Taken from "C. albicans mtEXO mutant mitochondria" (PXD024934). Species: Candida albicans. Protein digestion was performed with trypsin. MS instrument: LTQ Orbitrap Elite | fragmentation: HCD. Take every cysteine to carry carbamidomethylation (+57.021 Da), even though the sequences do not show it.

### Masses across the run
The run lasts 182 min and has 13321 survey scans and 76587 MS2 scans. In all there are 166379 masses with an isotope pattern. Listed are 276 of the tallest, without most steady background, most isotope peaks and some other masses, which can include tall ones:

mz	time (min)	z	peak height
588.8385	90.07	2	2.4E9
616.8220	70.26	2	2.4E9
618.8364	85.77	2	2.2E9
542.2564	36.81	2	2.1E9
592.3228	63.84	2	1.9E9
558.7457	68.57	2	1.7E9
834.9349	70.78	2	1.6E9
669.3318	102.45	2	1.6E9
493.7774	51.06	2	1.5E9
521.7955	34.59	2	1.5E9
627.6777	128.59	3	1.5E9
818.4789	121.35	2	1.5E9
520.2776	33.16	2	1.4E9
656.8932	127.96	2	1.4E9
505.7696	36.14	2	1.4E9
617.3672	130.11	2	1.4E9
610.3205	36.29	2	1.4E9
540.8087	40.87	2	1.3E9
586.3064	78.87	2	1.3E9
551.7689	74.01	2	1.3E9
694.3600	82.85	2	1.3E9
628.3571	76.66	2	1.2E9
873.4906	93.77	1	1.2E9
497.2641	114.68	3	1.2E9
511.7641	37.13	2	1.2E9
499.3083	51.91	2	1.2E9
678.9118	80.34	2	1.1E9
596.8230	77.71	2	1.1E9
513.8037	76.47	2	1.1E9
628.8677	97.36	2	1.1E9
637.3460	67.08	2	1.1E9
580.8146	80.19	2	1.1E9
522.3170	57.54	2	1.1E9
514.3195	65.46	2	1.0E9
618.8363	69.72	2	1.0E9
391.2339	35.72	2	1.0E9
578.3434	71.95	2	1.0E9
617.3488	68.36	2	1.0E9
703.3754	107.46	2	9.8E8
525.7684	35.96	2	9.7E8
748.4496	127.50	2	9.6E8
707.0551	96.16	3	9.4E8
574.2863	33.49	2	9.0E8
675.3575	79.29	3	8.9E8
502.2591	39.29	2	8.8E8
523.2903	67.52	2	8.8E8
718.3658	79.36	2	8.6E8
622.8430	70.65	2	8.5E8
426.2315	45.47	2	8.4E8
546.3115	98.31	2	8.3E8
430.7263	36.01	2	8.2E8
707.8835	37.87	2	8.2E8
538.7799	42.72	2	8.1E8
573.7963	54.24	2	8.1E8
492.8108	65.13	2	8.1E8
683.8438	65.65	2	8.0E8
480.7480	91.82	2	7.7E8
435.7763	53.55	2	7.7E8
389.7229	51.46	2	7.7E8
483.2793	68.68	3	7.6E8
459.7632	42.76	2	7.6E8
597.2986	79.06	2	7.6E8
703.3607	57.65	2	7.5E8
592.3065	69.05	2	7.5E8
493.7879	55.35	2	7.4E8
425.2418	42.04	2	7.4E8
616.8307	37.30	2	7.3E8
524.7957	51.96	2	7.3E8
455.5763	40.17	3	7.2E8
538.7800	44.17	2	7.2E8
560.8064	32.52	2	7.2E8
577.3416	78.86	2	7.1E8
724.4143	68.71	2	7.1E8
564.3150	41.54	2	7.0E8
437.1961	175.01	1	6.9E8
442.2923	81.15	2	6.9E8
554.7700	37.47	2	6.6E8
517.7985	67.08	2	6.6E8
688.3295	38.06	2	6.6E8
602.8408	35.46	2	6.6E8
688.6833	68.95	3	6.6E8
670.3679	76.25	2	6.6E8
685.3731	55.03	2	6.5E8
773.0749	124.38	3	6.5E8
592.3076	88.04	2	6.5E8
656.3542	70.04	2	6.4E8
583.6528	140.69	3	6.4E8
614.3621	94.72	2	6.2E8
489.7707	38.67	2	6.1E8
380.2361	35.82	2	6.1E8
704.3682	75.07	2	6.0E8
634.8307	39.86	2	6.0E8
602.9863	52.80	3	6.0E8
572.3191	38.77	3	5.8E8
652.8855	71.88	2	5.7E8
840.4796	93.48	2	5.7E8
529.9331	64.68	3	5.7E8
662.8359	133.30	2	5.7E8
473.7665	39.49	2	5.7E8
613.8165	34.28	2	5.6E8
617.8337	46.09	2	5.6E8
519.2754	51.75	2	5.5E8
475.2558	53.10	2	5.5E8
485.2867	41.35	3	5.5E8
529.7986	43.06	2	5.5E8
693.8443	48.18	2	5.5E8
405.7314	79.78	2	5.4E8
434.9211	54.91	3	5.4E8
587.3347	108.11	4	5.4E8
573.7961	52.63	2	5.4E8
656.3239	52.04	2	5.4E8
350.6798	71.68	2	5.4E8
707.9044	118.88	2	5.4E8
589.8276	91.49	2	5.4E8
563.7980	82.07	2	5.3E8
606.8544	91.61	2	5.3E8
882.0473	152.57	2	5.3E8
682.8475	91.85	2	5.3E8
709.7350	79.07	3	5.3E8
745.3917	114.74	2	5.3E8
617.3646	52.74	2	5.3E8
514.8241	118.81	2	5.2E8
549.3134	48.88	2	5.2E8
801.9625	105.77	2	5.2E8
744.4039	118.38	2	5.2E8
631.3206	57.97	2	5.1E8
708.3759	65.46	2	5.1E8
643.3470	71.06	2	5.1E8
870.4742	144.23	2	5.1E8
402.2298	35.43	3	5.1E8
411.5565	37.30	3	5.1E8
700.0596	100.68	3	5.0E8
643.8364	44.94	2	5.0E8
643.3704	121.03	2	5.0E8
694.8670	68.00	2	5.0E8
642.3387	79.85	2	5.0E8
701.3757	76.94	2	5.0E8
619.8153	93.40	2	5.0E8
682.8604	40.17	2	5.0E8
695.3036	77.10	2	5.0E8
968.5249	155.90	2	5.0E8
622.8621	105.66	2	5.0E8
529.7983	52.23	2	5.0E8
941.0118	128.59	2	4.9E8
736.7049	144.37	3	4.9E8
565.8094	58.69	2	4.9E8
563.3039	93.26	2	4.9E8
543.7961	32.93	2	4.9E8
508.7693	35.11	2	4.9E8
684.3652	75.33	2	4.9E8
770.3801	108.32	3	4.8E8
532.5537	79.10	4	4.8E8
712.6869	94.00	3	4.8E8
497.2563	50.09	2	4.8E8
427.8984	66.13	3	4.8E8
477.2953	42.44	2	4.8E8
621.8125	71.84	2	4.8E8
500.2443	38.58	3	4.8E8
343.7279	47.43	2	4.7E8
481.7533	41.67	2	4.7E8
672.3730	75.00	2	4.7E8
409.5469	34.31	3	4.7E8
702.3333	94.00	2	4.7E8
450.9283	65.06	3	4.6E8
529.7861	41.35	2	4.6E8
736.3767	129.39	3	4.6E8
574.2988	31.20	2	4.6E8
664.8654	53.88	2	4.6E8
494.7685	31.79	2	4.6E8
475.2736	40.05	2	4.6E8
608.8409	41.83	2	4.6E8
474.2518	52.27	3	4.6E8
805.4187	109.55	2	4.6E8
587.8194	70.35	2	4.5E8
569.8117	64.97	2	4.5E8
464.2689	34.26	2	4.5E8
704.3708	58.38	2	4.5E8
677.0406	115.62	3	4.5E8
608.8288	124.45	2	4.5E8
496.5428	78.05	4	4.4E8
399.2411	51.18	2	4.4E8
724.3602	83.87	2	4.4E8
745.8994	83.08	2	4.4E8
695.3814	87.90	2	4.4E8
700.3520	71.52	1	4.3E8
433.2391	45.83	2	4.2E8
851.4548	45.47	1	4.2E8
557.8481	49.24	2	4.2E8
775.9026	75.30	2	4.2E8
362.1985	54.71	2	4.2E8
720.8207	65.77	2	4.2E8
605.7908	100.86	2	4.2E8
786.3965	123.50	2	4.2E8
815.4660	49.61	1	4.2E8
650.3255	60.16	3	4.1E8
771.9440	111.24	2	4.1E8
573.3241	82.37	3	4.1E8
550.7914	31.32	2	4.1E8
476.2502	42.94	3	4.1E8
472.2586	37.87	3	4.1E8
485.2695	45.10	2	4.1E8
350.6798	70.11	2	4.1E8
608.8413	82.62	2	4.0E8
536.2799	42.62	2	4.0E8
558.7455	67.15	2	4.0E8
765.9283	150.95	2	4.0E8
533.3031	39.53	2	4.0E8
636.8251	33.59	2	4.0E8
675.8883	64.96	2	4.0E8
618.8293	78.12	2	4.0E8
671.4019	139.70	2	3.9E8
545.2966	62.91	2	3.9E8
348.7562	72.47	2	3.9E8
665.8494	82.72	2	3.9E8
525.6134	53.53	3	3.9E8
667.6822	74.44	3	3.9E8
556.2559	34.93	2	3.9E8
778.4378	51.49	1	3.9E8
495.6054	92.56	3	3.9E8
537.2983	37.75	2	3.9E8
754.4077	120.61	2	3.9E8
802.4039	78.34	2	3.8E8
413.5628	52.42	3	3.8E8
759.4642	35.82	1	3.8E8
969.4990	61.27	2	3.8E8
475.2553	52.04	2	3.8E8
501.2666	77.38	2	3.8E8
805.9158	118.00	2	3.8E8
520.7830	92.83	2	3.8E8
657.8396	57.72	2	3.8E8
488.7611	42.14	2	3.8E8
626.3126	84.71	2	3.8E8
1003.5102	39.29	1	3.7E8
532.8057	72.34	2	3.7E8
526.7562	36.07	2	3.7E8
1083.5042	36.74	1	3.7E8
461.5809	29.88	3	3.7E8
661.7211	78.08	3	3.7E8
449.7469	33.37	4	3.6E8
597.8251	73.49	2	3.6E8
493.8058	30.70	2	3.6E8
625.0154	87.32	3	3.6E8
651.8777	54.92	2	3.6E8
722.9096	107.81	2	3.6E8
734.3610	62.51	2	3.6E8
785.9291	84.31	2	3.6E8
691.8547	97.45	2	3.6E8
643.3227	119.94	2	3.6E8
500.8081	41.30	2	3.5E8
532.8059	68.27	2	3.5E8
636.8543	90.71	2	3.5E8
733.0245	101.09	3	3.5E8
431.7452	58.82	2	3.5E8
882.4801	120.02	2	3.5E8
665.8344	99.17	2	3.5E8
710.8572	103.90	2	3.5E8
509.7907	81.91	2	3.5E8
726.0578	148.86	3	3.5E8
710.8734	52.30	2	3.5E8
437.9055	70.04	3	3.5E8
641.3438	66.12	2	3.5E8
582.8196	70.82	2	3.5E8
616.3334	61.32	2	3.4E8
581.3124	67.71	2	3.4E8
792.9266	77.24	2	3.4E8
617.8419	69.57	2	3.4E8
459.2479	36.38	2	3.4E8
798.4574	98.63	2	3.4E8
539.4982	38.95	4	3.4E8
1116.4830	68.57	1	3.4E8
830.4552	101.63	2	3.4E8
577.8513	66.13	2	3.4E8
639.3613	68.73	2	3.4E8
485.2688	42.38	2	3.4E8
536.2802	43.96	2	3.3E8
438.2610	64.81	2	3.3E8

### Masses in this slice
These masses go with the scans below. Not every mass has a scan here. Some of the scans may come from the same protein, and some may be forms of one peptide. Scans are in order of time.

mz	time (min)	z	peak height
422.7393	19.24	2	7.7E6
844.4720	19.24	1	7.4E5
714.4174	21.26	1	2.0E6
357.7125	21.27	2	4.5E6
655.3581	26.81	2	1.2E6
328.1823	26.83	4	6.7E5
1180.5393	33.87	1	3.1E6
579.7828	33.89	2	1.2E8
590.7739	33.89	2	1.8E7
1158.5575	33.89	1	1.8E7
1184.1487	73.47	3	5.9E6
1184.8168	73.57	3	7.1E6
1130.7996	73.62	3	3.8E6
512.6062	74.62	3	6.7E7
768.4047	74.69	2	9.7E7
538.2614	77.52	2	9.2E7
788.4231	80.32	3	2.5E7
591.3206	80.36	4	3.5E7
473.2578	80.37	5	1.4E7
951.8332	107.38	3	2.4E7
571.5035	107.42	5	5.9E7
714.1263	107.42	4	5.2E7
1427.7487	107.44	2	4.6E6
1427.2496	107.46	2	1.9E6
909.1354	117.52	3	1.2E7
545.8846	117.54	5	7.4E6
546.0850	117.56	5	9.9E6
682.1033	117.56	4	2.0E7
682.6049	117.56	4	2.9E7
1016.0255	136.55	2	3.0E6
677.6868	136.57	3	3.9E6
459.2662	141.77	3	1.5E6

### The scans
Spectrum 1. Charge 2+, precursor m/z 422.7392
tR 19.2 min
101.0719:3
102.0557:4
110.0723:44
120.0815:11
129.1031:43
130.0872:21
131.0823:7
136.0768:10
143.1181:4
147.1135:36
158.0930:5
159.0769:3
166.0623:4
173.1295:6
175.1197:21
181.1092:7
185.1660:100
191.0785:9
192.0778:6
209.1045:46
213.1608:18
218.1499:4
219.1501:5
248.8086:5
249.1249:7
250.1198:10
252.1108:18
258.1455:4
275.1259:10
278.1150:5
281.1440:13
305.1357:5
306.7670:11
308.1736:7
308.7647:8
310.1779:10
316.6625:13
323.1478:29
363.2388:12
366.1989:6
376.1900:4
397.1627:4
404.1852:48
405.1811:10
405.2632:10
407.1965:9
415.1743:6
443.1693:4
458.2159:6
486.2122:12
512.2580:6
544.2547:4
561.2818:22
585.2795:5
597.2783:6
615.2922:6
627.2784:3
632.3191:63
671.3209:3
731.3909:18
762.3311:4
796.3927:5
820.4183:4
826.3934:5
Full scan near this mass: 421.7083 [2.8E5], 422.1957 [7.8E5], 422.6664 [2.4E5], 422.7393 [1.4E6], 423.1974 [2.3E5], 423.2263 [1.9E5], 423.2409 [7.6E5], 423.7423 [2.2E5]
Possible sequences:
1) LVAHNYK (confidence 98%)
Identified fragments: 110.0723 = Imm-H, 129.1031 = y1-H2O, 130.0872 = y1-NH3, 136.0768 = Imm-Y, 147.1135 = y1, 181.1092 = internal AH-CO, 185.1660 = a2, 209.1045 = internal AH, 213.1608 = b2, 250.1198 = internal NY-CO, 252.1108 = internal HN, 278.1150 = internal NY, 281.1440 = y4^2+, 308.1736 = internal VAH, 310.1779 = y2, 316.6625 = y5^2+, 323.1478 = internal AHN, 366.1989 = y6^2+, 407.1965 = y3-NH3, 415.1743 = internal HNY, 486.2122 = internal AHNY, 544.2547 = y4-NH3, 561.2818 = y4, 615.2922 = y5-NH3, 632.3191 = y5, 731.3909 = y6

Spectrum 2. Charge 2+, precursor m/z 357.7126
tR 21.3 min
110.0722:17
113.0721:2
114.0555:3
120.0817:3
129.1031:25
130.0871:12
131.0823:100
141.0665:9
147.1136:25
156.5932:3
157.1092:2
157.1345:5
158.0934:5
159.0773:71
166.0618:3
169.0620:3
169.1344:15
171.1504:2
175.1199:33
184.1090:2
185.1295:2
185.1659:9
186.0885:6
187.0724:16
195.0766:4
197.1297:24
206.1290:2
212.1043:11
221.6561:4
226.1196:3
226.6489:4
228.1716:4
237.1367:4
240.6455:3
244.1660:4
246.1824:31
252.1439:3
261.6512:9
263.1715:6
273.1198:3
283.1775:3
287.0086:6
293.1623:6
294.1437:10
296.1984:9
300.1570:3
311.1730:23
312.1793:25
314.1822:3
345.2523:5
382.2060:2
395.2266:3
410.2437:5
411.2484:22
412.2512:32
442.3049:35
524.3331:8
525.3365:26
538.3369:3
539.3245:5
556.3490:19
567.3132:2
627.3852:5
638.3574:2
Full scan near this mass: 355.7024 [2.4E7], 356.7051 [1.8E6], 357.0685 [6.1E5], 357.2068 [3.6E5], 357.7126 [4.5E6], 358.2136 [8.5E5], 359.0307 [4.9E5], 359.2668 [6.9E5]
Possible sequences:
1) SANPVVK (confidence 99%)
Identified fragments: 129.1031 = y1-H2O, 130.0871 = y1-NH3, 131.0823 = a2, 141.0665 = b2-H2O, 147.1136 = y1, 158.0934 = internal AN-CO, 159.0773 = b2, 169.1344 = internal PV-CO, 184.1090 = internal NP-CO, 186.0885 = internal AN, 197.1297 = internal PV, 212.1043 = internal NP, 221.6561 = y4^2+, 228.1716 = y2-H2O, 246.1824 = y2, 273.1198 = b3, 296.1984 = internal PVV, 311.1730 = internal NPV, 345.2523 = y3, 410.2437 = internal NPVV, 442.3049 = y4, 539.3245 = y5-NH3, 556.3490 = y5, 627.3852 = y6

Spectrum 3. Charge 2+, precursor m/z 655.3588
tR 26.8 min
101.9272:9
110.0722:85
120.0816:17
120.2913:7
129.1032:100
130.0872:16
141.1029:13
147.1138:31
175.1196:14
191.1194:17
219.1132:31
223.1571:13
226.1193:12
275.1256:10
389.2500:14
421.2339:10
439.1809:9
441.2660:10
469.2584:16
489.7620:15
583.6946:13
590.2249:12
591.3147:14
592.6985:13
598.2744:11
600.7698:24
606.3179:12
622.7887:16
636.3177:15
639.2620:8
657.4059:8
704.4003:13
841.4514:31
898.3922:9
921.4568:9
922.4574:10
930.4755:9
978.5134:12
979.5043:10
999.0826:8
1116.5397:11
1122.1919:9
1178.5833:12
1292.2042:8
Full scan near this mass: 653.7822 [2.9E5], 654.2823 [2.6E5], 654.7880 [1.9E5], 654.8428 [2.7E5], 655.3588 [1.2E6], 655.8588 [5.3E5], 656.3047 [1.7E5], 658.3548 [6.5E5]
Possible sequences:
1) FAIHHISDNKK (confidence 99%)
Identified fragments: 110.0722 = Imm-H, 120.0816 = Imm-F, 129.1032 = y1-H2O, 130.0872 = y1-NH3, 147.1138 = y1, 191.1194 = a2, 219.1132 = b2, 275.1256 = internal HH, 389.2500 = y3, 421.2339 = y7^2+, 441.2660 = a4, 469.2584 = b4, 489.7620 = y8^2+, 591.3147 = y5, 606.3179 = b5, 704.4003 = y6, 841.4514 = y7, 921.4568 = b8, 922.4574 = b8 isotope, 978.5134 = y8

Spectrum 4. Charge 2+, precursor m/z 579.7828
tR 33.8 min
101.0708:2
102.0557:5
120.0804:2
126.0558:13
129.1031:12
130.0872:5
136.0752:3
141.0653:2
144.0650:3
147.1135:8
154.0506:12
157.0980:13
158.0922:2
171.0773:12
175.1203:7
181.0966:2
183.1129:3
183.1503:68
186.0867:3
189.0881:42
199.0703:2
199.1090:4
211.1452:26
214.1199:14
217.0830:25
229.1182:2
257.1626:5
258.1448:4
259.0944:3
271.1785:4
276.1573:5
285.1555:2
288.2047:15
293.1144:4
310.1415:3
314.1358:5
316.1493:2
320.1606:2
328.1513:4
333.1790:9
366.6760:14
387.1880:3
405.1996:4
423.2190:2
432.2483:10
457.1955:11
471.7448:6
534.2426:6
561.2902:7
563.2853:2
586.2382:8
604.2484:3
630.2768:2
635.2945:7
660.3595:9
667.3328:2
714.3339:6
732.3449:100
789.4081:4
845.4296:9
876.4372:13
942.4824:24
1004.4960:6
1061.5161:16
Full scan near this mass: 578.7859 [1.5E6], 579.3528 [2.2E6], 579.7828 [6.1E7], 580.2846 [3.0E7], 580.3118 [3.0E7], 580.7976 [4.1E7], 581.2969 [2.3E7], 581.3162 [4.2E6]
Possible sequences:
1) SEPLPTEEEK (confidence 99%)
Identified fragments: 102.0557 = Imm-E, 129.1031 = y1-H2O, 130.0872 = y1-NH3, 147.1135 = y1, 181.0966 = internal PT-H2O, 183.1503 = internal PL-CO, 189.0881 = a2, 199.0703 = b2-H2O, 199.1090 = internal PT, 211.1452 = internal PL, 217.0830 = b2, 258.1448 = y2-H2O, 259.0944 = internal EE, 276.1573 = y2, 310.1415 = internal PTE-H2O, 314.1358 = b3, 328.1513 = internal PTE, 366.6760 = y6^2+, 387.1880 = y3-H2O, 405.1996 = y3, 423.2190 = y7^2+, 457.1955 = internal PTEE, 471.7448 = y8^2+, 534.2426 = y4, 586.2382 = internal PTEEE, 635.2945 = y5, 667.3328 = internal PLPTEE, 714.3339 = y6-H2O, 732.3449 = y6, 845.4296 = y7, 942.4824 = y8

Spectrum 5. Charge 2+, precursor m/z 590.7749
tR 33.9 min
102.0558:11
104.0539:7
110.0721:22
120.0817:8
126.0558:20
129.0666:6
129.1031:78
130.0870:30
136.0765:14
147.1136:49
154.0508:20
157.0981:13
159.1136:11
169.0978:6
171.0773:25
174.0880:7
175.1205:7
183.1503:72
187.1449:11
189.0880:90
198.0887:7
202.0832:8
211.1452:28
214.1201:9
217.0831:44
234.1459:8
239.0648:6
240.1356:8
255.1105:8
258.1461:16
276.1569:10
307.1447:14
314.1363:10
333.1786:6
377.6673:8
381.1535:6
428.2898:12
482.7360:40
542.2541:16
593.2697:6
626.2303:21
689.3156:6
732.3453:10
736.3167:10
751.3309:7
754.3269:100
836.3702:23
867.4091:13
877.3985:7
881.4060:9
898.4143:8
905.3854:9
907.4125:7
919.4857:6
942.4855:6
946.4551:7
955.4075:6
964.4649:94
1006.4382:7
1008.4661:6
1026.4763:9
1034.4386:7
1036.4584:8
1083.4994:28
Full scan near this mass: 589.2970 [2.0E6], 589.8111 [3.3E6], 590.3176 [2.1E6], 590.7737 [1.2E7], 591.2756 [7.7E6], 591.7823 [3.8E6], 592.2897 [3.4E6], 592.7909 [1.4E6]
Relative to scan 4, the neutral mass is about 21.98 Da heavier. Shared peaks include that scan's b2, b3, y1 and y2. Shifted by that mass, divided by the ion's charge: scan 4's y6 to 754.3269, y6^2+ to 377.6673, y7 to 867.4091, y8 to 964.4649, y8^2+ to 482.7360.
Possible sequences:
1) SEPLPTEEEK and a sodium ion in place of a proton (+21.982 Da), position not fixed by the fragments (confidence 90%)
Identified fragments: 102.0558 = Imm-E, 129.1031 = y1-H2O, 130.0870 = y1-NH3, 147.1136 = y1, 183.1503 = internal PL-CO, 189.0880 = a2, 211.1452 = internal PL, 217.0831 = b2, 258.1461 = y2-H2O, 276.1569 = y2, 314.1363 = b3, 377.6673 = y6^2+, 482.7360 = y8^2+, 689.3156 = internal PLPTEE[+21.9819], 736.3167 = y6-H2O, 754.3269 = y6, 867.4091 = y7, 877.3985 = a8, 905.3854 = b8, 946.4551 = y8-H2O, 964.4649 = y8, 1006.4382 = a9, 1034.4386 = b9

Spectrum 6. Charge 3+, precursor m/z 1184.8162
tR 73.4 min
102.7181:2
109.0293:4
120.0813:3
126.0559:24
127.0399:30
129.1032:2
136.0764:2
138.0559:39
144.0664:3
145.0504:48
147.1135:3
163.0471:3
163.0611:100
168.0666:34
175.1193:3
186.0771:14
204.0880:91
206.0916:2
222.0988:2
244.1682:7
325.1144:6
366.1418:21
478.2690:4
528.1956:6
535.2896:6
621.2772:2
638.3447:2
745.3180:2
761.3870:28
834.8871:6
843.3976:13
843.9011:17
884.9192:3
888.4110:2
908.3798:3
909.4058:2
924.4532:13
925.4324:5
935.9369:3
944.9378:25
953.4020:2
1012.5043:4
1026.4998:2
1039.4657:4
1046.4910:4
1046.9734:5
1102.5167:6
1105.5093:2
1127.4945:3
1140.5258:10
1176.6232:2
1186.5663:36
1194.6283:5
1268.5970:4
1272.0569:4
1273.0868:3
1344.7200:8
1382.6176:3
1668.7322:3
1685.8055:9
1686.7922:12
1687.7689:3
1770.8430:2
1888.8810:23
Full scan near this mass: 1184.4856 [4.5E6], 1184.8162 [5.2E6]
Possible sequences:
1) FGVN[+1864.6342]QTDYPEGPSFK selected as M+2 (confidence 90%)
Identified fragments: 120.0813 = Imm-F, 129.1032 = y1-H2O, 136.0764 = Imm-Y, 138.0559 = HexNAc fragment oxonium, 144.0664 = HexNAc fragment oxonium, 147.1135 = y1, 168.0666 = HexNAc-2H2O oxonium, 186.0771 = HexNAc-H2O oxonium, 204.0880 = HexNAc oxonium, 366.1418 = HexHexNAc oxonium, 478.2690 = y4, 528.1956 = Hex2HexNAc oxonium, 535.2896 = y5, 745.3180 = b7-NH3, 761.3870 = y7, 843.3976 = Y0^2+, 843.9011 = Y0^2+ isotope, 908.3798 = b8-NH3, 924.4532 = y8, 944.9378 = Y1^2+, 1127.4945 = Y3^2+, 1140.5258 = y10, 1268.5970 = y11, 1382.6176 = y12, 1685.8055 = Y0, 1888.8810 = Y1

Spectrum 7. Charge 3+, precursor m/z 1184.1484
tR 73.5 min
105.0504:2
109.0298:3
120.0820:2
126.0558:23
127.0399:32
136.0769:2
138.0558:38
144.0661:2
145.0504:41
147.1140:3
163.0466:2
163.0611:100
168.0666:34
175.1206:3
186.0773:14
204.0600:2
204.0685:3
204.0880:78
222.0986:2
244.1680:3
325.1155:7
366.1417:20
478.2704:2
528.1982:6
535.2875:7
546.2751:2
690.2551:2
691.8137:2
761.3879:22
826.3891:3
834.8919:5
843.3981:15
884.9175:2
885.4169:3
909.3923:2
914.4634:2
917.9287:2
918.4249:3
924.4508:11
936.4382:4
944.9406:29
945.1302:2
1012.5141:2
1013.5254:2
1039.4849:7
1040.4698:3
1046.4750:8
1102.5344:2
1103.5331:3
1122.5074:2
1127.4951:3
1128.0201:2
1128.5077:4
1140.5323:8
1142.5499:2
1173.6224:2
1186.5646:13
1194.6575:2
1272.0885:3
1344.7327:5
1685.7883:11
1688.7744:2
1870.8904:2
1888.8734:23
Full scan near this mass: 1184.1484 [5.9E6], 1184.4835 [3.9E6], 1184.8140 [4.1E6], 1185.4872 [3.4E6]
Possible sequences:
1) FGVN[+1864.6342]QTDYPEGPSFK (confidence 90%)
Identified fragments: 120.0820 = Imm-F, 136.0769 = Imm-Y, 138.0558 = HexNAc fragment oxonium, 144.0661 = HexNAc fragment oxonium, 147.1140 = y1, 168.0666 = HexNAc-2H2O oxonium, 186.0773 = HexNAc-H2O oxonium, 204.0880 = HexNAc oxonium, 366.1417 = HexHexNAc oxonium, 478.2704 = y4, 528.1982 = Hex2HexNAc oxonium, 535.2875 = y5, 546.2751 = b5, 691.8137 = y12^2+, 761.3879 = y7, 843.3981 = Y0^2+, 924.4508 = y8, 944.9406 = Y1^2+, 1039.4849 = y9, 1046.4750 = Y2^2+, 1122.5074 = y10-H2O, 1127.4951 = Y3^2+, 1140.5323 = y10, 1685.7883 = Y0, 1888.8734 = Y1

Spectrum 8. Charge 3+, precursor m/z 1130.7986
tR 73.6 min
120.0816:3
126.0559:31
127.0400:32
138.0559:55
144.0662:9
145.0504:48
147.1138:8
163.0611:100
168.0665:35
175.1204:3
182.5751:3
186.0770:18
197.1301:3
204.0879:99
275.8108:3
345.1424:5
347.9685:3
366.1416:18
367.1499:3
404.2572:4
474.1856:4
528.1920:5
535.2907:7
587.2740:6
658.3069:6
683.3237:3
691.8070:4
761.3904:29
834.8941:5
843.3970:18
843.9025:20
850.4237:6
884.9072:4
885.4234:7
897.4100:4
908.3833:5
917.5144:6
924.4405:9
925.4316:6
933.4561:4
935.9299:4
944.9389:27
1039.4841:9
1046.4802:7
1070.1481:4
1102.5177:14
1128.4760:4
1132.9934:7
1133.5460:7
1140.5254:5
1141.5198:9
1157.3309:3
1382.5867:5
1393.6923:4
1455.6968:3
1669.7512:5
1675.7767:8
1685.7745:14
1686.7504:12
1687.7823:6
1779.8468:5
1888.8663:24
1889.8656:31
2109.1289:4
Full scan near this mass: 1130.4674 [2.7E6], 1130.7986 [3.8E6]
Possible sequences:
1) FGVN[+1702.5813]QTDYPEGPSFK selected as M+2 (confidence 90%)
Identified fragments: 120.0816 = Imm-F, 138.0559 = HexNAc fragment oxonium, 144.0662 = HexNAc fragment oxonium, 147.1138 = y1, 168.0665 = HexNAc-2H2O oxonium, 186.0770 = HexNAc-H2O oxonium, 204.0879 = HexNAc oxonium, 345.1424 = internal QTD, 366.1416 = HexHexNAc oxonium, 528.1920 = Hex2HexNAc oxonium, 535.2907 = y5, 691.8070 = y12^2+, 761.3904 = y7, 843.3970 = Y0^2+, 843.9025 = Y0^2+ isotope, 908.3833 = b8-NH3, 924.4405 = y8, 944.9389 = Y1^2+, 1039.4841 = y9, 1046.4802 = Y2^2+, 1140.5254 = y10, 1141.5198 = y10 isotope, 1685.7745 = Y0, 1888.8663 = Y1, 1889.8656 = Y1 isotope

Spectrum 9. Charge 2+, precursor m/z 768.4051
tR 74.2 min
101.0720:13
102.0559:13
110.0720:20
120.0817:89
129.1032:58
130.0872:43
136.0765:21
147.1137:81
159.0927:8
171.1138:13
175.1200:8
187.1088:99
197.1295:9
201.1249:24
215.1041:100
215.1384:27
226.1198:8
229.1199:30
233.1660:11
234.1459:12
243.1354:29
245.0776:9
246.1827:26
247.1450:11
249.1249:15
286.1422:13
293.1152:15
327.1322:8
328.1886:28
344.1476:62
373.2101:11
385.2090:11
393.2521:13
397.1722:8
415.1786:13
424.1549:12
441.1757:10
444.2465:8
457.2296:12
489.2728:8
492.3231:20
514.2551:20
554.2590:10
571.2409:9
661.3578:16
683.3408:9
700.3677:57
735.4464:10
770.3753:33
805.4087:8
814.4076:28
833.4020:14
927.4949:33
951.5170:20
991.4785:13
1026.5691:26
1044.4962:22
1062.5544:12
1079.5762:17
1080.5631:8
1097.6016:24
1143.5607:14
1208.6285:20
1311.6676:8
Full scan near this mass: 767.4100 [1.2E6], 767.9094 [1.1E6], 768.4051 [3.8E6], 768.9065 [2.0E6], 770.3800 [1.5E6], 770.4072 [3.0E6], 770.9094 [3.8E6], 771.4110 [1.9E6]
Possible sequences:
1) DVLEQTDKDVFVK (confidence 99%)
Identified fragments: 101.0720 = Imm-Q, 102.0559 = Imm-E, 120.0817 = Imm-F, 129.1032 = y1-H2O, 130.0872 = y1-NH3, 147.1137 = y1, 187.1088 = a2, 215.1041 = b2, 215.1384 = internal LE-CO, 243.1354 = internal LE, 246.1827 = y2, 247.1450 = internal VF, 328.1886 = b3, 393.2521 = y3, 457.2296 = b4, 492.3231 = y4, 661.3578 = y11^2+, 735.4464 = y6, 951.5170 = y8, 1044.4962 = b9, 1062.5544 = y9-NH3, 1079.5762 = y9, 1143.5607 = b10, 1208.6285 = y10

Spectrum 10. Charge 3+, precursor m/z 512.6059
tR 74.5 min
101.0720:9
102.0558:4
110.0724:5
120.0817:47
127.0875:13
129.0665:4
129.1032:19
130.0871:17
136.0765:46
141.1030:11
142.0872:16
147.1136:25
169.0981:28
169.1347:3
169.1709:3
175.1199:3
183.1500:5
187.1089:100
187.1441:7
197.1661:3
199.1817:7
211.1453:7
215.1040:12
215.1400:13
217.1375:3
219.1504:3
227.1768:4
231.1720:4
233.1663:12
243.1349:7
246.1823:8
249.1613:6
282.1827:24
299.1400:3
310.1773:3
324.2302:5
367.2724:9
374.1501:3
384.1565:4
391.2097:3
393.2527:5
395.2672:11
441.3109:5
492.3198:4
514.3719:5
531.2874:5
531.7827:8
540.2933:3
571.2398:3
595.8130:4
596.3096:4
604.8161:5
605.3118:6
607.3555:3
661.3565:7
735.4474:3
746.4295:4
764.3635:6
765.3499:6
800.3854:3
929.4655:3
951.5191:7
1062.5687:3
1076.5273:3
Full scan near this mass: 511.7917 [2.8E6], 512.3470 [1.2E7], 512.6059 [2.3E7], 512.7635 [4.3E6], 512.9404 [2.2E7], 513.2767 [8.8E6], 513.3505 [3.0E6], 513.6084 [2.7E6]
The same neutral mass as scan 9, at another charge and at about the same time. The peaks in common include scan 9's b2, y1, y2, y3, y4, y6, y8 and y11^2+.
Possible sequences:
1) DVLEQTDKDVFVK (confidence 99%)
Identified fragments: 101.0720 = Imm-Q, 102.0558 = Imm-E, 120.0817 = Imm-F, 129.1032 = y1-H2O, 130.0871 = y1-NH3, 147.1136 = y1, 187.1089 = a2, 215.1040 = b2, 215.1400 = internal LE-CO, 243.1349 = internal LE, 246.1823 = y2, 310.1773 = b3-H2O, 393.2527 = y3, 492.3198 = y4, 531.2874 = y9-H2O^2+, 531.7827 = y9-NH3^2+, 540.2933 = y9^2+, 595.8130 = y10-H2O^2+, 596.3096 = y10-H2O^2+ isotope, 604.8161 = y10^2+, 607.3555 = y5, 661.3565 = y11^2+, 735.4474 = y6, 929.4655 = b8, 951.5191 = y8

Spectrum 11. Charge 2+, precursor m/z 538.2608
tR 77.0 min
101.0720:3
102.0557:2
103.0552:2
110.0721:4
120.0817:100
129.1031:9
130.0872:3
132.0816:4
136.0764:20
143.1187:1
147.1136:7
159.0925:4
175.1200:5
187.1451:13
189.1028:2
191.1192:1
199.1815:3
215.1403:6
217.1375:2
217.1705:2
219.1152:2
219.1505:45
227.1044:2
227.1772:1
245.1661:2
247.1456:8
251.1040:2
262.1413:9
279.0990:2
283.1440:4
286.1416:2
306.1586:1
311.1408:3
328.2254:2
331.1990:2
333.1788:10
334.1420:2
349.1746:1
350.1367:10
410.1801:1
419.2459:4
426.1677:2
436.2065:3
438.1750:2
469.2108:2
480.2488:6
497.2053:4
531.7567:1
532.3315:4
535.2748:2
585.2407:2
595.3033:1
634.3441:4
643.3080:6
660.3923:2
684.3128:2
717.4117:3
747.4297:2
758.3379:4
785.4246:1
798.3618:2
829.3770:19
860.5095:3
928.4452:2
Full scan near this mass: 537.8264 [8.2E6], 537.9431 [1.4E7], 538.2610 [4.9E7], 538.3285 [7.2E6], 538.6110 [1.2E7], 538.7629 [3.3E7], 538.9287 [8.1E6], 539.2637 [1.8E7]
Possible sequences:
1) FVADYFADK (confidence 99%)
Identified fragments: 120.0817 = Imm-F, 129.1031 = y1-H2O, 130.0872 = y1-NH3, 136.0764 = Imm-Y, 147.1136 = y1, 191.1192 = internal FA-CO, 219.1152 = internal FA, 219.1505 = a2, 247.1456 = b2, 251.1040 = internal DY-CO, 262.1413 = y2, 279.0990 = internal DY, 283.1440 = internal YF-CO, 286.1416 = internal VAD, 311.1408 = internal YF, 333.1788 = y3, 334.1420 = internal FAD, 350.1367 = internal ADY, 426.1677 = internal DYF, 480.2488 = y4, 497.2053 = internal ADYF, 643.3080 = y5, 758.3379 = y6, 829.3770 = y7, 928.4452 = y8
Likely co-fragmented peptide: TLLIVVSSDK, charge 2, m/z 537.83; its peaks: 215.1403 = b2, 328.2254 = b3, 349.1746 = y3, 436.2065 = y4, 535.2748 = y5, 634.3441 = y6, 747.4297 = y7, 860.5095 = y8

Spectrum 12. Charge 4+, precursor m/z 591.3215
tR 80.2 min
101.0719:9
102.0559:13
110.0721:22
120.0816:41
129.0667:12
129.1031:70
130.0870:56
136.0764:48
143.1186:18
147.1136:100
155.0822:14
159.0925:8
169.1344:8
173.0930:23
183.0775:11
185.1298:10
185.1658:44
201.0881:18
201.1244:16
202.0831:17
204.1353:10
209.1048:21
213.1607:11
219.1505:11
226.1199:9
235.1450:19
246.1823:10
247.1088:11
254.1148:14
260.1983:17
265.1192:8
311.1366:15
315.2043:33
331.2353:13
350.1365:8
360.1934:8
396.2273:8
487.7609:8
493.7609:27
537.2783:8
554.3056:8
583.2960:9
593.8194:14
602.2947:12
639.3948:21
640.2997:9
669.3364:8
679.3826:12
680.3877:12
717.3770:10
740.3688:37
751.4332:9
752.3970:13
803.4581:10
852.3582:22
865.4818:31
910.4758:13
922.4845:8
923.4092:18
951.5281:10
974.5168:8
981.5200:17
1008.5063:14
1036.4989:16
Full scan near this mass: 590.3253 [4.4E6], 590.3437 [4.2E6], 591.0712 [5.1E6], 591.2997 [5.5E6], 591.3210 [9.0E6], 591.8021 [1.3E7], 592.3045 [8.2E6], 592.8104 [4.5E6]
Possible sequences:
1) LVAHNYKDVLEQTDKDVFVK selected as M+1 (confidence 45%)
2) another sequence or form (confidence 55%)
Identified fragments: 101.0719 = Imm-Q, 102.0559 = Imm-E, 110.0721 = Imm-H, 120.0816 = Imm-F, 129.1031 = y1-H2O, 130.0870 = y1-NH3, 136.0764 = Imm-Y, 147.1136 = y1, 185.1658 = a2, 213.1607 = b2, 246.1823 = y2, 951.5281 = y8

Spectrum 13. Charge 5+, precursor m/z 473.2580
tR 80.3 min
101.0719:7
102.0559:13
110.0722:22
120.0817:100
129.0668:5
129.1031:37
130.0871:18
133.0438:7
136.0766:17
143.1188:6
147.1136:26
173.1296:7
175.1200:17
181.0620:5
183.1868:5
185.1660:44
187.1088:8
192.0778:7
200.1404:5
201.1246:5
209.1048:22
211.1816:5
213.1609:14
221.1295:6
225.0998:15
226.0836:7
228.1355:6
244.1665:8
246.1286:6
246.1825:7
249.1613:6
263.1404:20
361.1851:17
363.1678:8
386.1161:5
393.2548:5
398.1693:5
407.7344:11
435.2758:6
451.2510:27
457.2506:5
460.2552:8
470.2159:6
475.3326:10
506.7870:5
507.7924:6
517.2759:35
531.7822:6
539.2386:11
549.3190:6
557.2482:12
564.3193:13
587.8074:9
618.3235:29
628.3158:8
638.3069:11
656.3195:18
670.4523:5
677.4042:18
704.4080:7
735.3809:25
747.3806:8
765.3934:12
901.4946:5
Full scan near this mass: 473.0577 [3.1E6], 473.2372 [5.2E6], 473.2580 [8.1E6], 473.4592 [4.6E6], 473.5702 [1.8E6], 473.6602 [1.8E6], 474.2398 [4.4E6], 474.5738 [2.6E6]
Possible sequences:
1) LVAHNYKDVLEQTDKDVFVK selected as M+1 (confidence 45%)
2) another sequence or form (confidence 55%)
Identified fragments: 101.0719 = Imm-Q, 102.0559 = Imm-E, 110.0722 = Imm-H, 120.0817 = Imm-F, 129.1031 = y1-H2O, 130.0871 = y1-NH3, 136.0766 = Imm-Y, 147.1136 = y1, 185.1660 = a2, 213.1609 = b2, 246.1825 = y2, 393.2548 = y3, 531.7822 = y9-NH3^2+, 747.3806 = b13-H2O^2+

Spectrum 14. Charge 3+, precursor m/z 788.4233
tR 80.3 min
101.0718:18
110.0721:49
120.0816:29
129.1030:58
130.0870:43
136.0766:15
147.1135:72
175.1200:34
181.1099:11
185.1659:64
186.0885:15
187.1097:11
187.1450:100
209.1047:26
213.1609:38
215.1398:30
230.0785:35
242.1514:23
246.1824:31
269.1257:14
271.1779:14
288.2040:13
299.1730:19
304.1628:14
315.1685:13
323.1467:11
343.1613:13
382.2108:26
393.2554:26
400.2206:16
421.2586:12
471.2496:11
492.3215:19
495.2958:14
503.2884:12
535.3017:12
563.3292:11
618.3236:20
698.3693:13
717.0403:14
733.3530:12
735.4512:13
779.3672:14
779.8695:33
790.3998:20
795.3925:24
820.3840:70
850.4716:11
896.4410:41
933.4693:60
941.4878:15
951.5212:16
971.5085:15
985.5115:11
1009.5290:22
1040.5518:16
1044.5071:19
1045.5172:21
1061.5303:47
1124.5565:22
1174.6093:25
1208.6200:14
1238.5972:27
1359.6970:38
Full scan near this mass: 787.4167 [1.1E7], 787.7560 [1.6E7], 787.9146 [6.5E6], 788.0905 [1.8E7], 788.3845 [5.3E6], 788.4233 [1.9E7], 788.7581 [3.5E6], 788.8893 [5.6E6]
Possible sequences:
1) LVAHNYKDVLEQTDKDVFVK selected as M+2 (confidence 98%)
Identified fragments: 101.0718 = Imm-Q, 110.0721 = Imm-H, 120.0816 = Imm-F, 129.1030 = y1-H2O, 130.0870 = y1-NH3, 136.0766 = Imm-Y, 147.1135 = y1, 185.1659 = a2, 213.1609 = b2, 246.1824 = y2, 323.1467 = internal AHN, 393.2554 = y3, 421.2586 = b4, 471.2496 = b8^2+, 492.3215 = y4, 535.3017 = b5, 698.3693 = b6, 717.0403 = y18^3+, 735.4512 = y6, 850.4716 = y7, 941.4878 = b8, 951.5212 = y8, 1040.5518 = b9, 1208.6200 = y10

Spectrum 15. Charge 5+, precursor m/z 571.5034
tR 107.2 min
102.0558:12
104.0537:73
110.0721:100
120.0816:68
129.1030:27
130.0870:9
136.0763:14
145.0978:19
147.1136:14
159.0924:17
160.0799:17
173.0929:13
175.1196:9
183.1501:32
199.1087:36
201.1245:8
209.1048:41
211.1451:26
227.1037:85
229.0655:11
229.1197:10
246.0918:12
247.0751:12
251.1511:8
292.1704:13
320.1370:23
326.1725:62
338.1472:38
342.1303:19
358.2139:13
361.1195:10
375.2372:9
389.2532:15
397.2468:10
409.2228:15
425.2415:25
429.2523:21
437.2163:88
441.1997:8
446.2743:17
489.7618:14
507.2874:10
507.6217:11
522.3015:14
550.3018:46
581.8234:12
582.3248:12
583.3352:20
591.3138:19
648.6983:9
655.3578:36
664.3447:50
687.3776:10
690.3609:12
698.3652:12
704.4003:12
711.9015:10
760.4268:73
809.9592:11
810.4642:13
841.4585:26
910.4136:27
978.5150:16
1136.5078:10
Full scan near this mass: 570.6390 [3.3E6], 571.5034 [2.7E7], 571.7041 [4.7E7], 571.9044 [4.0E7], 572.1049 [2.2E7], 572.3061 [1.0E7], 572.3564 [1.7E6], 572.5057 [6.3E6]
Relative to scan 3, the neutral mass is about 1543.78 Da heavier. The peaks in common include scan 3's y1, y3, y5, y6, y7, y8 and y8^2+.
Possible sequences:
1) HAEVINMDPEVVPLFAIHHISDNKK (confidence 99%)
Identified fragments: 102.0558 = Imm-E, 104.0537 = Imm-M, 110.0721 = Imm-H, 120.0816 = Imm-F, 129.1030 = y1-H2O, 130.0870 = y1-NH3, 147.1136 = y1, 183.1501 = internal PL-CO, 199.1087 = internal PE-CO, 201.1245 = internal IS, 209.1048 = b2, 211.1451 = internal PL, 227.1037 = internal PE, 229.1197 = internal EV, 246.0918 = internal NM, 247.0751 = internal MD, 251.1511 = internal IH, 320.1370 = b3-H2O, 326.1725 = internal PEV, 338.1472 = b3, 342.1303 = internal DPE, 358.2139 = internal PLF, 361.1195 = internal NMD, 389.2532 = y3, 409.2228 = a4, 425.2415 = internal PEVV, 429.2523 = internal PLFA, 437.2163 = b4, 441.1997 = internal DPEV, 489.7618 = y8^2+, 507.2874 = y13^3+, 507.6217 = y13^3+ isotope, 550.3018 = b5, 581.8234 = y10^2+, 582.3248 = y10^2+ isotope, 591.3138 = y5, 648.6983 = y17^3+, 655.3578 = y11^2+, 664.3447 = b6, 687.3776 = y6-NH3, 704.4003 = y6, 711.9015 = y12^2+, 760.4268 = y13^2+, 809.9592 = y14^2+, 810.4642 = y14^2+ isotope, 841.4585 = y7, 910.4136 = b8, 978.5150 = y8, 1136.5078 = b10

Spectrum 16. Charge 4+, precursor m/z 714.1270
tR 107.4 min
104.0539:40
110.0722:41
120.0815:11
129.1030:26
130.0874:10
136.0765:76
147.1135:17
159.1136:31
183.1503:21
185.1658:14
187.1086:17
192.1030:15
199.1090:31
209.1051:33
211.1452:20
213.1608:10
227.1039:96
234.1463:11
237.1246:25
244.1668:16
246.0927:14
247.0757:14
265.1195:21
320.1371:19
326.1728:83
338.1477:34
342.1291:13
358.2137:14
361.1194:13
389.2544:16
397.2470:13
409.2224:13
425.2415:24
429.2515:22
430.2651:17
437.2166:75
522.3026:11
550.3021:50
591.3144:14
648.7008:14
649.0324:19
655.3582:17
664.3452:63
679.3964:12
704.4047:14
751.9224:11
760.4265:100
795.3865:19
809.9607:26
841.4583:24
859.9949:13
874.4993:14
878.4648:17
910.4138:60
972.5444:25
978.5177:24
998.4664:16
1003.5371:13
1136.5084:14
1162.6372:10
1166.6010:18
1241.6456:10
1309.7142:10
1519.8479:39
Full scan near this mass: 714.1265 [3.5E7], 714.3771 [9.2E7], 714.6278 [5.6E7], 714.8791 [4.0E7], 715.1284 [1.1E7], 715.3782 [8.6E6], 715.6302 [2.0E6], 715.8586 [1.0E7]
The same neutral mass as scan 15, at another charge and at about the same time. The peaks in common include that scan's y5, y6, y7, y8, y11^2+, y13^2+, y14^2+ and y17^3+.
Possible sequences:
1) HAEVINMDPEVVPLFAIHHISDNKK (confidence 99%)
Identified fragments: 104.0539 = Imm-M, 110.0722 = Imm-H, 120.0815 = Imm-F, 129.1030 = y1-H2O, 130.0874 = y1-NH3, 147.1135 = y1, 183.1503 = internal PL-CO, 185.1658 = internal VI-CO, 199.1090 = internal PE-CO, 209.1051 = b2, 211.1452 = internal PL, 213.1608 = internal VI, 227.1039 = internal PE, 246.0927 = internal NM, 247.0757 = internal MD, 320.1371 = b3-H2O, 326.1728 = internal PEV, 338.1477 = b3, 342.1291 = internal DPE, 358.2137 = internal PLF, 361.1194 = internal NMD, 389.2544 = y3, 409.2224 = a4, 425.2415 = internal PEVV, 429.2515 = internal PLFA, 437.2166 = b4, 522.3026 = a5, 550.3021 = b5, 591.3144 = y5, 648.7008 = y17^3+, 649.0324 = y17^3+ isotope, 655.3582 = y11^2+, 664.3452 = b6, 679.3964 = internal PLFAIH, 704.4047 = y6, 760.4265 = y13^2+, 795.3865 = b7, 809.9607 = y14^2+, 841.4583 = y7, 910.4138 = b8, 972.5444 = y17^2+, 978.5177 = y8, 1136.5084 = b10, 1162.6372 = y10, 1166.6010 = b21-H2O^2+, 1309.7142 = y11, 1519.8479 = y13

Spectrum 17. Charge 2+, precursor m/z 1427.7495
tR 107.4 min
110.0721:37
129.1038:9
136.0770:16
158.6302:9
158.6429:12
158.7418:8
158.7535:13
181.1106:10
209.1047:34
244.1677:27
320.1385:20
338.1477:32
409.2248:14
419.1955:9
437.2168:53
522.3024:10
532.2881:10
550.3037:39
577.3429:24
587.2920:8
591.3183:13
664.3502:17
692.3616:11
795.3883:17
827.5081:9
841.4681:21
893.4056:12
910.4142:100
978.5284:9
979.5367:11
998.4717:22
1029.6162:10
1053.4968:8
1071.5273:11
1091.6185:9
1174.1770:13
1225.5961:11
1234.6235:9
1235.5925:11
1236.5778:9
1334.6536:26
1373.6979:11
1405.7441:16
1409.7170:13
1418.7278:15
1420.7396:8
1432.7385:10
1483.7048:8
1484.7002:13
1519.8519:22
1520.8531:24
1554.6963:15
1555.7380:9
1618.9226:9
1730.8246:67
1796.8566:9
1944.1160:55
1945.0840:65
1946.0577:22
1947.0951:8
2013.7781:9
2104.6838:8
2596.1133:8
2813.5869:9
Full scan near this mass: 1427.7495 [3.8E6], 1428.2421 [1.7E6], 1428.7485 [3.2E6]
Possible sequences:
1) HAEVINMDPEVVPLFAIHHISDNKK selected as M+1 (confidence 99%)
Identified fragments: 110.0721 = Imm-H, 129.1038 = y1-H2O, 181.1106 = a2, 209.1047 = b2, 320.1385 = b3-H2O, 338.1477 = b3, 409.2248 = a4, 437.2168 = b4, 532.2881 = b5-H2O, 550.3037 = b5, 591.3183 = y5, 664.3502 = b6, 795.3883 = b7, 841.4681 = y7, 893.4056 = b8-NH3, 910.4142 = b8, 978.5284 = y8, 979.5367 = y8 isotope, 1091.6185 = y9, 1235.5925 = b11, 1334.6536 = b12, 1405.7441 = y12-NH3, 1418.7278 = precursor-NH3^2+, 1519.8519 = y13, 1520.8531 = y13 isotope, 1618.9226 = y14, 1944.1160 = y17

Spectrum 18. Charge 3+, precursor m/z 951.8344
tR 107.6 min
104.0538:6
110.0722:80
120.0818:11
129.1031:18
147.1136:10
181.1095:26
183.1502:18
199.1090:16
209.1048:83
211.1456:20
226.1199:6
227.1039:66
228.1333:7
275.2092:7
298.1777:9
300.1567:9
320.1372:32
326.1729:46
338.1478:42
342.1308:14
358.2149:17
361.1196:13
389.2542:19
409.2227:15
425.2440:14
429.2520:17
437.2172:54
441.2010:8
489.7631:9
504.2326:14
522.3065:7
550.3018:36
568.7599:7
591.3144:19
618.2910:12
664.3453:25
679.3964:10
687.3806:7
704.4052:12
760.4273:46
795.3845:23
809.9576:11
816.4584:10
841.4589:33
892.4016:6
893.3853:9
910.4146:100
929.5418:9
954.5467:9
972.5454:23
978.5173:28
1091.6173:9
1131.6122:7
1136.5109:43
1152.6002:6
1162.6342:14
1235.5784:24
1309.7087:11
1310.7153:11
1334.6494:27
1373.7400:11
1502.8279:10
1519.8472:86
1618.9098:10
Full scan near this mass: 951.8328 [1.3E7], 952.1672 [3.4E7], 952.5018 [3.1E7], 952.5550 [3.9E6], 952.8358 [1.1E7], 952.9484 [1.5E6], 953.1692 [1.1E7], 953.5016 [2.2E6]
The same neutral mass as scan 15, at another charge and at about the same time. The peaks in common include that scan's y1, y3, y5, y7, y8, y8^2+, y13^2+ and y14^2+.
Possible sequences:
1) HAEVINMDPEVVPLFAIHHISDNKK (confidence 99%)
Identified fragments: 104.0538 = Imm-M, 110.0722 = Imm-H, 120.0818 = Imm-F, 129.1031 = y1-H2O, 147.1136 = y1, 181.1095 = a2, 183.1502 = internal PL-CO, 199.1090 = internal PE-CO, 209.1048 = b2, 211.1456 = internal PL, 227.1039 = internal PE, 228.1333 = internal IN, 275.2092 = y2, 300.1567 = internal AEV, 320.1372 = b3-H2O, 326.1729 = internal PEV, 338.1478 = b3, 342.1308 = internal DPE, 358.2149 = internal PLF, 361.1196 = internal NMD, 389.2542 = y3, 409.2227 = a4, 425.2440 = internal PEVV, 429.2520 = internal PLFA, 437.2172 = b4, 441.2010 = internal DPEV, 489.7631 = y8^2+, 504.2326 = b9^2+, 522.3065 = a5, 550.3018 = b5, 568.7599 = b10^2+, 591.3144 = y5, 618.2910 = b11^2+, 664.3453 = b6, 679.3964 = internal PLFAIH, 760.4273 = y13^2+, 795.3845 = b7, 809.9576 = y14^2+, 841.4589 = y7, 892.4016 = b8-H2O, 893.3853 = b8-NH3, 910.4146 = b8, 972.5454 = y17^2+, 978.5173 = y8, 1136.5109 = b10, 1152.6002 = y20^2+, 1162.6342 = y10, 1235.5784 = b11, 1309.7087 = y11, 1310.7153 = y11 isotope, 1334.6494 = b12, 1502.8279 = y13-NH3, 1519.8472 = y13, 1618.9098 = y14

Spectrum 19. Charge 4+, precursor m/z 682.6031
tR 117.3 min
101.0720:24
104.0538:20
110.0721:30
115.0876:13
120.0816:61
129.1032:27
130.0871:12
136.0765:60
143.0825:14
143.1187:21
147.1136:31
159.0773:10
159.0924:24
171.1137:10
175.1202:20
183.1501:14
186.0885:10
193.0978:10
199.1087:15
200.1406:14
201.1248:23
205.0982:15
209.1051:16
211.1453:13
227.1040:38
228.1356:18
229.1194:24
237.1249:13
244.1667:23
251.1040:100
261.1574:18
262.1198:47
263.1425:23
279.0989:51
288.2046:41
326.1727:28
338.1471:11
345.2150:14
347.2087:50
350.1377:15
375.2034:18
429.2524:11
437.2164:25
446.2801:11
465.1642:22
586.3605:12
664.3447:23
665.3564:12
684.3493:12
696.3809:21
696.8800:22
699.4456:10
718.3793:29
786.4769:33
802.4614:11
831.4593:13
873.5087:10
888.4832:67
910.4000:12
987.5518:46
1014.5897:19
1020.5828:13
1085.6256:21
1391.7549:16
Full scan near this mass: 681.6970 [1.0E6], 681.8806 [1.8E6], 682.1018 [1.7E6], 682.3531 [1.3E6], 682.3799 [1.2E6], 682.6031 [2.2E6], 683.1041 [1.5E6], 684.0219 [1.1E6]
Possible sequences:
1) HAEVINMDPEVVPLFAIHHISDNK selected as M+2 (confidence 90%)
Identified fragments: 104.0538 = Imm-M, 110.0721 = Imm-H, 120.0816 = Imm-F, 129.1032 = y1-H2O, 130.0871 = y1-NH3, 147.1136 = y1, 209.1051 = b2, 261.1574 = y2, 338.1471 = b3, 437.2164 = b4, 664.3447 = b6, 696.3809 = y12^2+, 696.8800 = y12^2+ isotope, 1391.7549 = y12

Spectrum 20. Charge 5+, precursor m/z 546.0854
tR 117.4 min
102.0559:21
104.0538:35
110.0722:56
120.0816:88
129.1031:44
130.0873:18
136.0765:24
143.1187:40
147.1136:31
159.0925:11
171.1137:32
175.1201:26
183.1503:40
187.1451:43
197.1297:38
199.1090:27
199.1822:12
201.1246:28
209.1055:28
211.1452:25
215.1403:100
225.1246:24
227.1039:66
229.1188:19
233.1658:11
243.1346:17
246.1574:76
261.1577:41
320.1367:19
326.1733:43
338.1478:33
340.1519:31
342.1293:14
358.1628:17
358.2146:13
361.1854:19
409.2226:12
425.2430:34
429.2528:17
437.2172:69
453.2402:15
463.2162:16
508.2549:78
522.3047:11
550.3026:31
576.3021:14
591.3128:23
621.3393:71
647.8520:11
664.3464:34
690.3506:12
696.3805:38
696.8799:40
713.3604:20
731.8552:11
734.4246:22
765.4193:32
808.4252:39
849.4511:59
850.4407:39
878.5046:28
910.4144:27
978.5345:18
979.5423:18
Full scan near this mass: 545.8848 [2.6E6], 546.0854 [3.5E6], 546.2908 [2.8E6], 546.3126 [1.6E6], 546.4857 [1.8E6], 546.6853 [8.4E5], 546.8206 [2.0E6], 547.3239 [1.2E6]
Possible sequences:
1) HAEVINMDPEVVPLFAIHHISDNK selected as M+1 (confidence 99%)
Identified fragments: 102.0559 = Imm-E, 104.0538 = Imm-M, 110.0722 = Imm-H, 120.0816 = Imm-F, 129.1031 = y1-H2O, 130.0873 = y1-NH3, 147.1136 = y1, 209.1055 = b2, 261.1577 = y2, 320.1367 = b3-H2O, 326.1733 = internal PEV, 338.1478 = b3, 342.1293 = internal DPE, 358.2146 = internal PLF, 409.2226 = a4, 425.2430 = internal PEVV, 429.2528 = internal PLFA, 437.2172 = b4, 463.2162 = y4, 522.3047 = a5, 550.3026 = b5, 576.3021 = y5, 591.3128 = y10^2+, 647.8520 = y11^2+, 664.3464 = b6, 696.3805 = y12^2+, 696.8799 = y12^2+ isotope, 713.3604 = y6, 910.4144 = b8

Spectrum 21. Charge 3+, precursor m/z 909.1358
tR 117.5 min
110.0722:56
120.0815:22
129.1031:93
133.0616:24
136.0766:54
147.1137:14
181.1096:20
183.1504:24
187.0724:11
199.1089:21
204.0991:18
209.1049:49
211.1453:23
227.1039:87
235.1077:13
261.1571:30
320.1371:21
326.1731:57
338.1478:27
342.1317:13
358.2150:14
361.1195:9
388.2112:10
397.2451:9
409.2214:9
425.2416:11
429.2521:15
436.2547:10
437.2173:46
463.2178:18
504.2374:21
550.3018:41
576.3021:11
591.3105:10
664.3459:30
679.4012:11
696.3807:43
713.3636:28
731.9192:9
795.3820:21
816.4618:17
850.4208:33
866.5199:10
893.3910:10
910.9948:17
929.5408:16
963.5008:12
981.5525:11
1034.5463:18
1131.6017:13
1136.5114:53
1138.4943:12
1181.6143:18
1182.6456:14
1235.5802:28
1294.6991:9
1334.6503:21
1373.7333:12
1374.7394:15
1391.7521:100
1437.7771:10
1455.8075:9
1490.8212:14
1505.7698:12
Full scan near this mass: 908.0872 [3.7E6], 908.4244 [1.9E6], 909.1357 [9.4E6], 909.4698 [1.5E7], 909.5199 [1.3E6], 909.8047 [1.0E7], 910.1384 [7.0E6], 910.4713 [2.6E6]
Compared with scan 16, the neutral mass is about 128.09 Da lighter. Recurring here: scan 16's b2, b3, b4, b5, b6, b7, b10 and y1. Moved by the same mass: scan 16's y3 to 261.1571 (y2 here), y5 to 463.2178 (y4 here), y6 to 576.3021 (y5 here), y7 to 713.3636 (y6 here), y8 to 850.4208 (y7 here).
Possible sequences:
1) HAEVINMDPEVVPLFAIHHISDNK (confidence 99%)
Identified fragments: 110.0722 = Imm-H, 120.0815 = Imm-F, 129.1031 = y1-H2O, 147.1137 = y1, 181.1096 = a2, 183.1504 = internal PL-CO, 199.1089 = internal PE-CO, 209.1049 = b2, 211.1453 = internal PL, 227.1039 = internal PE, 261.1571 = y2, 320.1371 = b3-H2O, 326.1731 = internal PEV, 338.1478 = b3, 342.1317 = internal DPE, 358.2150 = internal PLF, 361.1195 = internal NMD, 388.2112 = internal IHH, 409.2214 = a4, 425.2416 = internal PEVV, 429.2521 = internal PLFA, 437.2173 = b4, 463.2178 = y4, 504.2374 = b9^2+, 550.3018 = b5, 576.3021 = y5, 591.3105 = y10^2+, 664.3459 = b6, 679.4012 = internal PLFAIH, 696.3807 = y12^2+, 713.3636 = y6, 795.3820 = b7, 850.4208 = y7, 893.3910 = b8-NH3, 963.5008 = y8, 1034.5463 = y9, 1136.5114 = b10, 1181.6143 = y10, 1235.5802 = b11, 1294.6991 = y11, 1334.6503 = b12, 1373.7333 = y12-H2O, 1374.7394 = y12-H2O isotope, 1391.7521 = y12, 1490.8212 = y13

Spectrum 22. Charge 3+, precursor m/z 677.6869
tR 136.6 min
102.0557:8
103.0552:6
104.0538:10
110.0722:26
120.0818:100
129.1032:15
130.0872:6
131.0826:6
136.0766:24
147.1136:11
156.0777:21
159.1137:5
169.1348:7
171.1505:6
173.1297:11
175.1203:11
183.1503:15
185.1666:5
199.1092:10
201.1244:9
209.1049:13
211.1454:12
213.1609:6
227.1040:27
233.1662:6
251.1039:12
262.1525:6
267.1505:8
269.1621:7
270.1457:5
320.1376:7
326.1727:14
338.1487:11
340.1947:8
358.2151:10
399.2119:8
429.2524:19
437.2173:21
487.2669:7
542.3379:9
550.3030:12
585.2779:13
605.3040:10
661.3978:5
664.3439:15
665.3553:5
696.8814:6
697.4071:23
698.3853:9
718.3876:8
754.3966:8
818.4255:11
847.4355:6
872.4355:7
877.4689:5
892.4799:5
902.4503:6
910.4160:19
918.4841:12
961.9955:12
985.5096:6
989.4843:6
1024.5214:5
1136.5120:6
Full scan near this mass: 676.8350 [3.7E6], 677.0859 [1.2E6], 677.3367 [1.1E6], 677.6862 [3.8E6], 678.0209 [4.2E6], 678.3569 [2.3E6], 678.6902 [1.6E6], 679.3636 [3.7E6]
Compared with scan 21, the neutral mass is about 694.35 Da lighter. Recurring here: scan 21's b2, b3, b4, b5, b6 and b10. Shifted by that mass: scan 21's y7 to 156.0777 (y1 here), y8 to 269.1621 (y2 here), y10 to 487.2669 (y4 here), y12 to 697.4071 (y6 here).
Possible sequences:
1) HAEVINMDPEVVPLFAIH (confidence 99%)
Identified fragments: 102.0557 = Imm-E, 104.0538 = Imm-M, 110.0722 = Imm-H, 120.0818 = Imm-F, 156.0777 = y1, 183.1503 = internal PL-CO, 185.1666 = internal VI-CO, 199.1092 = internal PE-CO, 209.1049 = b2, 211.1454 = internal PL, 213.1609 = internal VI, 227.1040 = internal PE, 269.1621 = y2, 320.1376 = b3-H2O, 326.1727 = internal PEV, 338.1487 = b3, 358.2151 = internal PLF, 429.2524 = internal PLFA, 437.2173 = b4, 487.2669 = y4, 542.3379 = internal PLFAI, 550.3030 = b5, 664.3439 = b6, 697.4071 = y6, 910.4160 = b8, 1136.5120 = b10

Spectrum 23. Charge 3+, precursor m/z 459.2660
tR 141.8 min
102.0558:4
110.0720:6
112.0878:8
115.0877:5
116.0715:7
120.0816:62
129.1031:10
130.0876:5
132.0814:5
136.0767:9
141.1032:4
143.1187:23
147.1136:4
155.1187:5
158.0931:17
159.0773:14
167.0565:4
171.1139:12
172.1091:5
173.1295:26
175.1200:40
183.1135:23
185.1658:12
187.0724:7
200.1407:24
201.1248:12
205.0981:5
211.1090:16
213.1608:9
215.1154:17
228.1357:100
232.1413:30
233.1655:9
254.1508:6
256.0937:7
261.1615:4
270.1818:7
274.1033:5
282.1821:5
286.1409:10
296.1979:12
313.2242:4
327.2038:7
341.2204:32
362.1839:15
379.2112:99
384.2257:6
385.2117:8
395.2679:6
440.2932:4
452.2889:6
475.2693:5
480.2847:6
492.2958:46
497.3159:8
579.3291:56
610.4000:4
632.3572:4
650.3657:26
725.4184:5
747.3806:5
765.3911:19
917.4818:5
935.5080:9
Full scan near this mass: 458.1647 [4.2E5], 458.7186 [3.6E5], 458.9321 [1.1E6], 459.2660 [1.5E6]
Possible sequences:
1) LNIVGLDASLFGR selected as M+1 (confidence 99%)
Identified fragments: 112.0878 = Imm-R-NH3, 120.0816 = Imm-F, 143.1187 = internal GL-CO, 158.0931 = y1-NH3, 159.0773 = internal AS, 171.1139 = internal GL, 173.1295 = internal SL-CO, 175.1200 = y1, 183.1135 = internal SL-H2O, 185.1658 = internal IV-CO, 187.0724 = internal DA, 200.1407 = a2, 201.1248 = internal SL, 205.0981 = internal FG, 211.1090 = b2-NH3, 213.1608 = internal IV, 215.1154 = y2-NH3, 228.1357 = b2, 232.1413 = y2, 233.1655 = internal LF-CO, 256.0937 = internal DAS-H2O, 261.1615 = internal LF, 270.1818 = internal IVG, 274.1033 = internal DAS, 286.1409 = internal GLD, 313.2242 = a3, 327.2038 = internal NIV, 341.2204 = b3, 362.1839 = y3-NH3, 379.2112 = y3, 384.2257 = internal NIVG, 385.2117 = internal VGLD, 440.2932 = b4, 475.2693 = y4-NH3, 480.2847 = b5-NH3, 492.2958 = y4, 497.3159 = b5, 579.3291 = y5, 610.4000 = b6, 632.3572 = y6-H2O, 650.3657 = y6, 725.4184 = b7, 747.3806 = y7-H2O, 765.3911 = y7, 917.4818 = y9-H2O, 935.5080 = y9

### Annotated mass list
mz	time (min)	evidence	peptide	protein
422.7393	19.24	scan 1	LVAHNYK	PDI1
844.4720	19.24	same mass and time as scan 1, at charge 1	LVAHNYK	PDI1
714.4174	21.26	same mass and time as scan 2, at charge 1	SANPVVK	PDI1
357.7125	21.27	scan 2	SANPVVK	PDI1
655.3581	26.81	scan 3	FAIHHISDNKK	PDI1
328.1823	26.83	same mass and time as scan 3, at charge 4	FAIHHISDNKK	PDI1
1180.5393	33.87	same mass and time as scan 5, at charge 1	SEPLPTEEEK with a sodium ion in place of a proton (+21.982 Da) (unlocalised)	PDI1
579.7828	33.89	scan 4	SEPLPTEEEK	PDI1
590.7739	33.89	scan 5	SEPLPTEEEK and a sodium ion in place of a proton (+21.982 Da), position not fixed by the fragments	PDI1
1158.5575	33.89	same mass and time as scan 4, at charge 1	SEPLPTEEEK	PDI1
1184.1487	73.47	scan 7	FGVN[+1864.6342]QTDYPEGPSFK	PDI1
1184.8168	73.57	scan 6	FGVN[+1864.6342]QTDYPEGPSFK selected as M+2	PDI1
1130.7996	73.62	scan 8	FGVN[+1702.5813]QTDYPEGPSFK selected as M+2	PDI1
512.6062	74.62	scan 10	DVLEQTDKDVFVK	PDI1
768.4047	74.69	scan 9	DVLEQTDKDVFVK	PDI1
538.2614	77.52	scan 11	FVADYFADK	PDI1
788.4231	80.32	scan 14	LVAHNYKDVLEQTDKDVFVK selected as M+2	PDI1
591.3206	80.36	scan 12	LVAHNYKDVLEQTDKDVFVK selected as M+1 (only a guess)	PDI1, if the peptide is right
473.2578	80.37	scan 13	LVAHNYKDVLEQTDKDVFVK selected as M+1 (only a guess)	PDI1, if the peptide is right
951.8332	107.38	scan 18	HAEVINMDPEVVPLFAIHHISDNKK	PDI1
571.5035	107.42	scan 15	HAEVINMDPEVVPLFAIHHISDNKK	PDI1
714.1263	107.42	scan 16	HAEVINMDPEVVPLFAIHHISDNKK	PDI1
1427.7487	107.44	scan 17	HAEVINMDPEVVPLFAIHHISDNKK selected as M+1	PDI1
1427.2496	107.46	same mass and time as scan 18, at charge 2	HAEVINMDPEVVPLFAIHHISDNKK	PDI1
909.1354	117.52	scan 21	HAEVINMDPEVVPLFAIHHISDNK	PDI1
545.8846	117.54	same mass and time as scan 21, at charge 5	HAEVINMDPEVVPLFAIHHISDNK	PDI1
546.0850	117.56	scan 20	HAEVINMDPEVVPLFAIHHISDNK selected as M+1	PDI1
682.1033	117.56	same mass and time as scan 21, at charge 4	HAEVINMDPEVVPLFAIHHISDNK	PDI1
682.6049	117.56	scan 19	HAEVINMDPEVVPLFAIHHISDNK selected as M+2	PDI1
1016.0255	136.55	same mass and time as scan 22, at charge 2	HAEVINMDPEVVPLFAIH	PDI1
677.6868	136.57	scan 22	HAEVINMDPEVVPLFAIH	PDI1
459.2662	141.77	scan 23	LNIVGLDASLFGR selected as M+1	PDI1

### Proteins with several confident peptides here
- Scans 1, 2, 3, 4, 5, 6, 7, 8, 9, 10, 11, 14, 15, 16, 17, 18, 19, 20, 21, 22 and 23: 12 peptides of protein disulfide-isomerase (PDI1, A0A1D8PR99). These scans cover residues 308-360, 365-373 and 380-416 of its 559 residues. Scans 12 and 13 may belong here too.